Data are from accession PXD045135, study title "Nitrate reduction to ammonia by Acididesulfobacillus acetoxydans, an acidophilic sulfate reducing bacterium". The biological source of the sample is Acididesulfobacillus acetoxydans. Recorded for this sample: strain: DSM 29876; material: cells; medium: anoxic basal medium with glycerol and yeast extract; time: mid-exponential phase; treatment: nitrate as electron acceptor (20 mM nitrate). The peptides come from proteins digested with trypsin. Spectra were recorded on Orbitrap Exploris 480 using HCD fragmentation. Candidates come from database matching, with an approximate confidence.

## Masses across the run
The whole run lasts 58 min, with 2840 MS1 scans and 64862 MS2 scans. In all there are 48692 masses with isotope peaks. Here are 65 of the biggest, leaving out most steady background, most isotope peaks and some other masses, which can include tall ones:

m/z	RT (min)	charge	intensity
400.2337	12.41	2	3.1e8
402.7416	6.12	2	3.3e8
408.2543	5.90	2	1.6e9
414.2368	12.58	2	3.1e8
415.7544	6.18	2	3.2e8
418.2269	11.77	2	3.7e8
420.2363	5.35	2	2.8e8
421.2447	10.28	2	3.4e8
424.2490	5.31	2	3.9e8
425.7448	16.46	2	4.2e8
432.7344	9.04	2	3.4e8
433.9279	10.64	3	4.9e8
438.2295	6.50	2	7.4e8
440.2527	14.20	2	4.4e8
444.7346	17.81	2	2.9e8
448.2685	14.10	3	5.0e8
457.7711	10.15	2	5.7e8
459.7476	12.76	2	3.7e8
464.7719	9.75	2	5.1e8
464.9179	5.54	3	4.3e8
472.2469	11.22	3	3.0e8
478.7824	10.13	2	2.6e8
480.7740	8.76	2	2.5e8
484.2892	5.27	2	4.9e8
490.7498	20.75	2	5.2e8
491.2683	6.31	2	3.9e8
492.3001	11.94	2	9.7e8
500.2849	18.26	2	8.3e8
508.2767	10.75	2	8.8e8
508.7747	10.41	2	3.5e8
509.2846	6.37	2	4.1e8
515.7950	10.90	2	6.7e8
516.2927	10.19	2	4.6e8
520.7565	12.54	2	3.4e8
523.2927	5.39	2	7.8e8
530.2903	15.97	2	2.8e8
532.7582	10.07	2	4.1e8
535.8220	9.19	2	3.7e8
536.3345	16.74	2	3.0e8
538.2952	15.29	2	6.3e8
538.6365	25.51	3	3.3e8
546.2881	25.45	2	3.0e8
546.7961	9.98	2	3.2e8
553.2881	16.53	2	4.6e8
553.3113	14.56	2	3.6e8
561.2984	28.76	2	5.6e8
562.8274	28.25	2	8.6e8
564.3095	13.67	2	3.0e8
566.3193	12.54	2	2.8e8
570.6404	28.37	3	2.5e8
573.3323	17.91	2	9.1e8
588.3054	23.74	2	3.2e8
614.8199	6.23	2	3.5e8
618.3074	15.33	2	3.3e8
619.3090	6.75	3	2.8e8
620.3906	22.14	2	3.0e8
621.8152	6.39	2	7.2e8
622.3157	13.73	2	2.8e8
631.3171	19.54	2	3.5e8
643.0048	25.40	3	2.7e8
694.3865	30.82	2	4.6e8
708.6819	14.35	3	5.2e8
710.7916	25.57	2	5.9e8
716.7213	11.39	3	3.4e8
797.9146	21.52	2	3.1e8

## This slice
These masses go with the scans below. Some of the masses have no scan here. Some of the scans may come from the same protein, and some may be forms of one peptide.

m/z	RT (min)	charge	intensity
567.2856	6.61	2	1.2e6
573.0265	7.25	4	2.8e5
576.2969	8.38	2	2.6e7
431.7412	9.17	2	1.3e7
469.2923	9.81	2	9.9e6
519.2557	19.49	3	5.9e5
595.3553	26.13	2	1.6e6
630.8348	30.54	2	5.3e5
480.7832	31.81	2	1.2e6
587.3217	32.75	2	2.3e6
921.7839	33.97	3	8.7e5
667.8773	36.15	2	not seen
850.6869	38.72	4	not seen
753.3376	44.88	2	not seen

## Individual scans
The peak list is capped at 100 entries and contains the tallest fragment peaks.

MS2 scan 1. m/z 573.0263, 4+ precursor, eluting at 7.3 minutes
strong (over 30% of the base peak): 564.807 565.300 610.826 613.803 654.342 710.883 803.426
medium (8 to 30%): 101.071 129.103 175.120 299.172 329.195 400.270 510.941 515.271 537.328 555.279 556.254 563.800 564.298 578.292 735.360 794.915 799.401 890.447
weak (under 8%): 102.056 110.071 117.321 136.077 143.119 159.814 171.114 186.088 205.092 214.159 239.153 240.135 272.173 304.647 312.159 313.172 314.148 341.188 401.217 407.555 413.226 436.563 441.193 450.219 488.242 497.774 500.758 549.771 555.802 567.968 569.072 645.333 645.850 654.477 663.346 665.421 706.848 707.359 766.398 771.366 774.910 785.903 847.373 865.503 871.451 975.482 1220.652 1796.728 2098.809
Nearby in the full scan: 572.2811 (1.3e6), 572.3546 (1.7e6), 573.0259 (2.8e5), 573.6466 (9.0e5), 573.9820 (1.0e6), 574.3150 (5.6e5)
Putative IDs: {"YGGAAGAGSGAGSVAGSADRQQTHR": "fairly confident"}
From: DNA polymerase I (polA, A0A8S0WPX1)
Interpreted peaks: 175.120 y1; 413.226 y3; 549.771 y9(2+); 578.292 y10(2+); 613.803 y11(2+); 663.346 y12(2+); 706.848 y13(2+); 735.360 y14(2+); 799.401 y16(2+); 654.342 y12-18(2+); 186.088 int. GGA; 101.071 immonium Q; 110.071 immonium H; 136.077 immonium Y

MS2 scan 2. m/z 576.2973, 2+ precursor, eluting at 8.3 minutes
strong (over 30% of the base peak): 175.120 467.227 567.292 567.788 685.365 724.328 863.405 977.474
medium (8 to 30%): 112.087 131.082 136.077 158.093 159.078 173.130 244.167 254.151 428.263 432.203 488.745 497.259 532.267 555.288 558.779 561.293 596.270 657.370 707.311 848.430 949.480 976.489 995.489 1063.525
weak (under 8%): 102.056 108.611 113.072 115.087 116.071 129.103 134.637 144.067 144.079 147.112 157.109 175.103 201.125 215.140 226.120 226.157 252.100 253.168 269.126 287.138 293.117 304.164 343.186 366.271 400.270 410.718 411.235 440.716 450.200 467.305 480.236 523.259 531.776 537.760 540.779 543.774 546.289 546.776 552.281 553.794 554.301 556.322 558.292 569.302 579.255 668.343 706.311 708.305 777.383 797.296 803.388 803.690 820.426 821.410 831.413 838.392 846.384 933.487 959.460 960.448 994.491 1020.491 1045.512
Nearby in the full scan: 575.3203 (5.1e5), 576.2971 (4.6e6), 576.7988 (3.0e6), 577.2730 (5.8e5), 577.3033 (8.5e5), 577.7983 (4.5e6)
Putative IDs: {"ASLRQEYER": "confident"}
From: Nitrate reductase delta subunit (DEACI_1725, A0A8S0W9G8)
Interpreted peaks: 175.120 y1; 304.164 y2; 467.227 y3; 596.270 y4; 724.328 y5; 440.716 y6(2+); 497.259 y7(2+); 540.779 y8(2+); 159.078 b2; 428.263 b4; 556.322 b5; 685.365 b6; 343.186 b6(2+); 848.430 b7; 977.474 b8; 157.109 y1-18; 158.093 y1-17; 287.138 y2-17; 450.200 y3-17; 706.311 y5-18; 863.405 y6-17; 432.203 y6-17(2+); 976.489 y7-17; 488.745 y7-17(2+); 1063.525 y8-17; 531.776 y8-18(2+); 532.267 y8-17(2+); 254.151 b3-18; 411.235 b4-17; 668.343 b6-17; 959.460 b8-18; 960.448 b8-17; 480.236 b8-18(2+); 131.082 a2; 244.167 a3; 400.270 a4; 657.370 a6; 949.480 a8; 567.292 parent-18(2+); 567.788 parent-17(2+); 173.130 int. SL-28; 201.125 int. SL; 293.117 int. EY; 102.056 immonium E; 112.087 immonium R-17; 136.077 immonium Y

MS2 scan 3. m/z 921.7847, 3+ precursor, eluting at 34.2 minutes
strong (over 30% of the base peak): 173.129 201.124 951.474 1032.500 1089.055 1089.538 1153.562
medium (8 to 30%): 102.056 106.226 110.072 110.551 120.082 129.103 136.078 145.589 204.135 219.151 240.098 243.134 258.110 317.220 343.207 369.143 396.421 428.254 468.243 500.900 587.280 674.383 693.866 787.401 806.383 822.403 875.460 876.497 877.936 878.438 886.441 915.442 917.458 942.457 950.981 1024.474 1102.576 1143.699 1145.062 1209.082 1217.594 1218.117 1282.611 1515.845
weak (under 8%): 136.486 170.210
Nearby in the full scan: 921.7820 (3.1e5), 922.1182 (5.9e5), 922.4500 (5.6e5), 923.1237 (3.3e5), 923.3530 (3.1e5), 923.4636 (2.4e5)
Putative IDs: {"SLEQEIYEQAGEHFNINSTQQLGK": "confident"}
From: DNA polymerase I (polA, A0A8S0WPX1)
Interpreted peaks: 204.135 y2; 317.220 y3; 674.383 y6; 875.460 y8; 1102.576 y10; 693.866 y12(2+); 822.403 y15(2+); 886.441 y16(2+); 950.981 y17(2+); 1032.500 y18(2+); 1089.055 y19(2+); 1153.562 y20(2+); 1217.594 y21(2+); 201.124 b2; 587.280 b5; 129.103 y1-18; 428.254 y4-17; 877.936 y16-17(2+); 942.457 y17-17(2+); 1145.062 y20-17(2+); 1209.082 y21-17(2+); 173.129 a2; 240.098 int. EQ-18; 243.134 int. LE; 258.110 int. EQ; 102.056 immonium E; 110.072 immonium H; 120.082 immonium F; 136.078 immonium Y; 878.438 y16-17(2+) M+1; 951.474 y17(2+) M+1

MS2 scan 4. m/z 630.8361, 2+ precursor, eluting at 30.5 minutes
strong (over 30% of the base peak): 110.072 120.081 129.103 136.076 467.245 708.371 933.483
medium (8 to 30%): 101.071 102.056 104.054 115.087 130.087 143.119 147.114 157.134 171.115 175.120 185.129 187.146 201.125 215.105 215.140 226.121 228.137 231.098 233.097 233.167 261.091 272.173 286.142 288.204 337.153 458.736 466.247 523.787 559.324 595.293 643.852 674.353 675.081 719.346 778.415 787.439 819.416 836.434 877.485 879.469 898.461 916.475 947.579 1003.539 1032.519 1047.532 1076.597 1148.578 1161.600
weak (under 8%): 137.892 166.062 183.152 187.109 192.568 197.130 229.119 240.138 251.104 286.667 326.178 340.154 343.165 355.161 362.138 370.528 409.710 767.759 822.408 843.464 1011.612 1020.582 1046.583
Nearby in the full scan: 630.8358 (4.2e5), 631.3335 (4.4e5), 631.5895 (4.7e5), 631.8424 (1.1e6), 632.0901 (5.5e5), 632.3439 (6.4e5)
Putative IDs: {"VDLPQLESFGR": "confident"}
From: DNA polymerase I (polA, A0A8S0WPX1)
Interpreted peaks: 175.120 y1; 466.247 y4; 595.293 y5; 708.371 y6; 836.434 y7; 933.483 y8; 467.245 y8(2+); 1046.583 y9; 523.787 y9(2+); 1161.600 y10; 215.105 b2; 819.416 y7-17; 409.710 y7-18(2+); 916.475 y8-17; 458.736 y8-17(2+); 778.415 b7-17; 187.109 a2; 101.071 immonium Q; 102.056 immonium E; 120.081 immonium F

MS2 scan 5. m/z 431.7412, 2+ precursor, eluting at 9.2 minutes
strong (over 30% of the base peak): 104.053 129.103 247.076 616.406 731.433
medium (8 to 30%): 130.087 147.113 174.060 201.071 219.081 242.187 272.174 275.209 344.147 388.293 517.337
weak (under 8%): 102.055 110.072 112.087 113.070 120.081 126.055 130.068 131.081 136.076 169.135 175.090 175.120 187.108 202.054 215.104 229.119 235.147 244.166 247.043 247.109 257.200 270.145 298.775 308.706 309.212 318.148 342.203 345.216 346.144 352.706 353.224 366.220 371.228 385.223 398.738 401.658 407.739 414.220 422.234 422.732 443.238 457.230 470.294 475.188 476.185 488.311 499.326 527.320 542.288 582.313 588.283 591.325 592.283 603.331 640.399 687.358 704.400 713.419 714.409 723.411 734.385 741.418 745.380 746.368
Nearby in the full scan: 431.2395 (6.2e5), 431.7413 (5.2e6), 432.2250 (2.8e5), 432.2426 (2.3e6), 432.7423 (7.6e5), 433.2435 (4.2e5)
Putative IDs: {"MDVELKK": "confident"}
From: RelB antitoxin (DEACI_0183, A0A8S0XUL9)
Interpreted peaks: 147.113 y1; 275.209 y2; 388.293 y3; 517.337 y4; 616.406 y5; 308.706 y5(2+); 731.433 y6; 366.220 y6(2+); 247.076 b2; 346.144 b3; 475.188 b4; 129.103 y1-18; 130.087 y1-17; 257.200 y2-18; 499.326 y4-18; 713.419 y6-18; 714.409 y6-17; 219.081 a2; 318.148 a3; 422.732 parent-18(2+); 187.108 int. DV-28; 215.104 int. DV; 229.119 int. VE; 242.187 int. LK; 342.203 int. VEL; 344.147 int. DVE; 371.228 int. ELK; 457.230 int. DVEL; 102.055 immonium E; 104.053 immonium M

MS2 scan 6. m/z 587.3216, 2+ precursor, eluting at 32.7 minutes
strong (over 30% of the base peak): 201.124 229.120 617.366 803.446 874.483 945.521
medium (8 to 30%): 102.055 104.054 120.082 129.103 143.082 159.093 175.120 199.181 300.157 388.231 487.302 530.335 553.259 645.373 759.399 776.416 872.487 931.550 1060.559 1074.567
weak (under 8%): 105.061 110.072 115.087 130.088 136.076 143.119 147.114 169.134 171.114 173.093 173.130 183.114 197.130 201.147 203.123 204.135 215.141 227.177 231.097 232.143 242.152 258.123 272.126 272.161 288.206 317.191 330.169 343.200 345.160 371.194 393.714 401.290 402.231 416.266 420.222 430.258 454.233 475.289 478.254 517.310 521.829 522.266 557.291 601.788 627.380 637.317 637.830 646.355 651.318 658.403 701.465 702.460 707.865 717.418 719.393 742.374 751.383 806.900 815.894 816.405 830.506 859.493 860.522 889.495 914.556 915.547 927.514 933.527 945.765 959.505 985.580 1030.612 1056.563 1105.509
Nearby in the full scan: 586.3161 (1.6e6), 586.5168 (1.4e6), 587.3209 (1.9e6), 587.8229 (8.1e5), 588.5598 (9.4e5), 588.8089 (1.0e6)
Putative IDs: {"VEAAWSELLR": "confident"}
From: DNA polymerase I (polA, A0A8S0WPX1)
Interpreted peaks: 175.120 y1; 288.206 y2; 401.290 y3; 530.335 y4; 617.366 y5; 803.446 y6; 402.231 y6(2+); 874.483 y7; 945.521 y8; 1074.567 y9; 229.120 b2; 300.157 b3; 371.194 b4; 393.714 y6-17(2+); 927.514 y8-18; 1056.563 y9-18; 201.124 a2; 272.161 a3; 199.181 int. LL-28; 227.177 int. LL; 258.123 int. AW; 272.126 int. EAA; 330.169 int. SEL; 345.160 int. AWS; 102.055 immonium E; 159.093 immonium W
Likely co-fragmented peptide: AAVTEIISALGK (2+), giving 143.082 b2; 147.114 y1; 204.135 y2; 242.152 b3; 343.200 b4; 475.289 y5; 830.506 y8; 931.550 y9

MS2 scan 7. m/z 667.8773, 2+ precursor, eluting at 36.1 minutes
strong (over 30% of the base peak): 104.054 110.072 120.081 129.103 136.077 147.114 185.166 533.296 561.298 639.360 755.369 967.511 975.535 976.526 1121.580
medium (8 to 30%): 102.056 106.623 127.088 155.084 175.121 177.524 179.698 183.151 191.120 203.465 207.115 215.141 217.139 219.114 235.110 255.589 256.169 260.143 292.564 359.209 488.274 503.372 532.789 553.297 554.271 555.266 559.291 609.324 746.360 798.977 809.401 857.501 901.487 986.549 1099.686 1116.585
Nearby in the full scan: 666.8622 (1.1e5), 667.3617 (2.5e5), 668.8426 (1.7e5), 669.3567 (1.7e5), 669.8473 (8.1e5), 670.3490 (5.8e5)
Putative IDs: no peptide assigned

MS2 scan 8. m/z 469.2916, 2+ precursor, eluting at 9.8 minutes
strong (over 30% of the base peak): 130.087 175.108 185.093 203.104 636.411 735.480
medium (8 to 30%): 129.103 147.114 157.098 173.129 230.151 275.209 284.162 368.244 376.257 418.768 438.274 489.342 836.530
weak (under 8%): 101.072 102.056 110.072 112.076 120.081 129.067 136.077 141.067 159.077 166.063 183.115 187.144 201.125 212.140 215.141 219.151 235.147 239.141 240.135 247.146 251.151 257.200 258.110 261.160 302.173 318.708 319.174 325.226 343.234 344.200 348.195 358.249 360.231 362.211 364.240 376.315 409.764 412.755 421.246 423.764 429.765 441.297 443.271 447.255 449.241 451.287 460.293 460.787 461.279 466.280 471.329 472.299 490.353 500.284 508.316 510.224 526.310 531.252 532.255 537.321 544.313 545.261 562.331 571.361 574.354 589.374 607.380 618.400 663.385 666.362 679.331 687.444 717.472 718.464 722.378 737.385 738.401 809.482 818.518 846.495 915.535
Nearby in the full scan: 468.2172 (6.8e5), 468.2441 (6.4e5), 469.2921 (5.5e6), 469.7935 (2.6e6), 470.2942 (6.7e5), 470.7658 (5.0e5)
Putative IDs: {"TTVFLTKK": "confident"}
From: DNA polymerase I (polA, A0A8S0WPX1)
Interpreted peaks: 147.114 y1; 275.209 y2; 376.257 y3; 489.342 y4; 636.411 y5; 318.708 y5(2+); 735.480 y6; 368.244 y6(2+); 836.530 y7; 418.768 y7(2+); 203.104 b2; 302.173 b3; 449.241 b4; 562.331 b5; 129.103 y1-18; 130.087 y1-17; 257.200 y2-18; 358.249 y3-18; 471.329 y4-18; 618.400 y5-18; 717.472 y6-18; 818.518 y7-18; 409.764 y7-18(2+); 185.093 b2-18; 284.162 b3-18; 544.313 b5-18; 175.108 a2; 421.246 a4; 173.129 int. TV-28; 183.115 int. TV-18; 187.144 int. LT-28; 201.125 int. TV; 212.140 int. TK-18; 215.141 int. LT; 219.151 int. VF-28; 230.151 int. TK; 247.146 int. VF; 261.160 int. FL; 325.226 int. LTK-18; 343.234 int. LTK; 344.200 int. FLT-18; 348.195 int. TVF; 360.231 int. VFL; 362.211 int. FLT; 461.279 int. TVFL; 120.081 immonium F

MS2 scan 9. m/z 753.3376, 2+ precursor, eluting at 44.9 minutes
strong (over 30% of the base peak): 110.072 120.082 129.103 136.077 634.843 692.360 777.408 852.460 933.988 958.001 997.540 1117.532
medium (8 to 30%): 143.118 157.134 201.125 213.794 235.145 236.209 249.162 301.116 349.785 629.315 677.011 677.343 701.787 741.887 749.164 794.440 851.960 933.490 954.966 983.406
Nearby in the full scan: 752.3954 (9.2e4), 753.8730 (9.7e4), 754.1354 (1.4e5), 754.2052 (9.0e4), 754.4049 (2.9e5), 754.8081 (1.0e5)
Putative IDs: not identified

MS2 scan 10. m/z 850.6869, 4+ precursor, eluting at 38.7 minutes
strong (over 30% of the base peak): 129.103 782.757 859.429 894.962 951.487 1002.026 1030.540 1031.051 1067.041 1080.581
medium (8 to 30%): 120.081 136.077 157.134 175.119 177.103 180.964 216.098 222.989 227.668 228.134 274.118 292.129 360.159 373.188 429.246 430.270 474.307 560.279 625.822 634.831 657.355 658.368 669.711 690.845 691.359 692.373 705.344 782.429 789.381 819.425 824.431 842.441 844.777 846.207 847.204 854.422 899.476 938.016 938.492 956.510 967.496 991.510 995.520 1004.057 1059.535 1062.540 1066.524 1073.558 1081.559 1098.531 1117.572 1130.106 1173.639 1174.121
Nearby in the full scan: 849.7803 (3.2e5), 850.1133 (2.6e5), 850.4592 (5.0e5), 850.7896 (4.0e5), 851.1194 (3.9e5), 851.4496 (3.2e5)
Putative IDs: {"IPFDIALEGPNTETIAAMEEAERISRDPSVK": "fairly confident"}
From: RelB antitoxin (DEACI_0183, A0A8S0XUL9)
Interpreted peaks: 430.270 y4; 859.429 y15(2+); 894.962 y16(2+); 951.487 y17(2+); 1002.026 y18(2+); 1066.524 y19(2+); 657.355 b6; 899.476 b8; 956.510 b9; 129.103 y1-18; 938.492 b9-18; 120.081 immonium F

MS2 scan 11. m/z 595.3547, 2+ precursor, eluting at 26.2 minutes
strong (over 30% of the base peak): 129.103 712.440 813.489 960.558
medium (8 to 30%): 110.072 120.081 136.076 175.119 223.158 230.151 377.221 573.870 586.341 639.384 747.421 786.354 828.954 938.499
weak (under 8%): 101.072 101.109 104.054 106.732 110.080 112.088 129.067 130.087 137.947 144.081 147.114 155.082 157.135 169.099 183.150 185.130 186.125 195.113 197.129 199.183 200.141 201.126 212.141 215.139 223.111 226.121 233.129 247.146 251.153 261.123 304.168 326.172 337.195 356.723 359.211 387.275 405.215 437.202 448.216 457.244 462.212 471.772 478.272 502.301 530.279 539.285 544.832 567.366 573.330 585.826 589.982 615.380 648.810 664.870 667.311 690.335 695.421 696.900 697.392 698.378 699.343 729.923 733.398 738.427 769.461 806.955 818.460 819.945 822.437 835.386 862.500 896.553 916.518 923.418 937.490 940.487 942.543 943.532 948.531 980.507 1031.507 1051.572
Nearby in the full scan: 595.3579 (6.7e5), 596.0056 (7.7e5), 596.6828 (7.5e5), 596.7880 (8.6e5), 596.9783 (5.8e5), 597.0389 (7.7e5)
Putative IDs: {"TKFTPLDLVR": "confident"}
From: DNA polymerase I (polA, A0A8S0WPX1)
Interpreted peaks: 175.119 y1; 387.275 y3; 502.301 y4; 615.380 y5; 712.440 y6; 356.723 y6(2+); 813.489 y7; 960.558 y8; 544.832 y9(2+); 230.151 b2; 377.221 b3; 478.272 b4; 916.518 b8; 695.421 y6-17; 942.543 y8-18; 943.532 y8-17; 471.772 y8-18(2+); 212.141 b2-18; 359.211 b3-18; 586.341 parent-18(2+); 326.172 int. PLD; 101.109 immonium K; 112.088 immonium R-17; 120.081 immonium F

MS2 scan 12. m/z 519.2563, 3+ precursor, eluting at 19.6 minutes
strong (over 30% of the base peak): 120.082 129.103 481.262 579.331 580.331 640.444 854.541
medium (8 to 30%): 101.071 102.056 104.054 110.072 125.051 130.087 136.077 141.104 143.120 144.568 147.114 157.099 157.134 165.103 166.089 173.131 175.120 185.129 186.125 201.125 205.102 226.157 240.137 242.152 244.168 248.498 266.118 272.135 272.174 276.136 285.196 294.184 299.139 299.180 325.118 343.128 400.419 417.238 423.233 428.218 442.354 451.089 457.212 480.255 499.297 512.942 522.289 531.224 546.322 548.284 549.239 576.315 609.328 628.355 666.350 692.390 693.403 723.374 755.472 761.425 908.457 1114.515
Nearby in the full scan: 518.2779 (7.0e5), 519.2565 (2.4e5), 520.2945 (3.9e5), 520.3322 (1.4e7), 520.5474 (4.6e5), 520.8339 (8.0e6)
Putative IDs: {"TMSQTVGGAGGSVEKF": "confident"}
From: Nitrate reductase delta subunit (DEACI_1725, A0A8S0W9G8)
Interpreted peaks: 166.089 y1; 294.184 y2; 423.233 y3; 609.328 y5; 666.350 y6; 723.374 y7; 908.457 y10; 549.239 b5; 531.224 b5-18; 205.102 a2; 101.071 immonium Q; 102.056 immonium E; 104.054 immonium M; 120.082 immonium F

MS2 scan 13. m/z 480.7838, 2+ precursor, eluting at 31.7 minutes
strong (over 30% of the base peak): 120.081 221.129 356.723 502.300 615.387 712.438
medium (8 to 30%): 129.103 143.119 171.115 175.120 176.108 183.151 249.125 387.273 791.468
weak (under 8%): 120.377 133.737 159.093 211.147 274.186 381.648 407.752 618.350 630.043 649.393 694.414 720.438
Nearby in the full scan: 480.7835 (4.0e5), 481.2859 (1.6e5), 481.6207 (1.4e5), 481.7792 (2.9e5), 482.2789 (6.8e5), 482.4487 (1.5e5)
Compared with scan 11, this peptide measures about 229.14 Da lighter. Shared peaks include that scan's y1, y3, y4, y5, y6 and y6(2+). Shifted by that mass: scan 11's b4 to 249.125 (b2 here).
Putative IDs: {"FTPLDLVR": "confident"}
From: DNA polymerase I (polA, A0A8S0WPX1)
Interpreted peaks: 175.120 y1; 274.186 y2; 387.273 y3; 502.300 y4; 615.387 y5; 712.438 y6; 356.723 y6(2+); 249.125 b2; 221.129 a2; 120.081 immonium F

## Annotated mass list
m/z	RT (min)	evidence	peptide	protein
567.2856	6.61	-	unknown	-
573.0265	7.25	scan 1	YGGAAGAGSGAGSVAGSADRQQTHR	polA
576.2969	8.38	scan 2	ASLRQEYER	Nitrate reductase delta subunit (A0A8S0W9G8)
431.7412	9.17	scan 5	MDVELKK	RelB antitoxin (A0A8S0XUL9)
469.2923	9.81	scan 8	TTVFLTKK	polA
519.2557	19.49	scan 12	TMSQTVGGAGGSVEKF	Nitrate reductase delta subunit (A0A8S0W9G8)
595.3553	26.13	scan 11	TKFTPLDLVR	polA
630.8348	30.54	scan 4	VDLPQLESFGR	polA
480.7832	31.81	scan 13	FTPLDLVR	polA
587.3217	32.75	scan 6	VEAAWSELLR	polA
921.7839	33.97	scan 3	SLEQEIYEQAGEHFNINSTQQLGK	polA
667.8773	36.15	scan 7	unknown	-
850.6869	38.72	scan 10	IPFDIALEGPNTETIAAMEEAERISRDPSVK	RelB antitoxin (A0A8S0XUL9)
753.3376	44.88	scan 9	unknown	-

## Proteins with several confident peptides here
- Scans 1, 3, 4, 6, 8, 11 and 13: 7 peptides of DNA polymerase I (polA, A0A8S0WPX1). These scans cover residues 144-151, 288-312, 489-498, 542-551, 611-621 and 629-652 of its 991 residues.
- Scans 2 and 12: 2 peptides of Nitrate reductase delta subunit (DEACI_1725, A0A8S0W9G8). These scans cover residues 52-60 and 197-212 of its 212 residues.
- Scans 5 and 10: 2 peptides of RelB antitoxin (DEACI_0183, A0A8S0XUL9). These scans cover residues 13-19 and 49-79 of its 95 residues.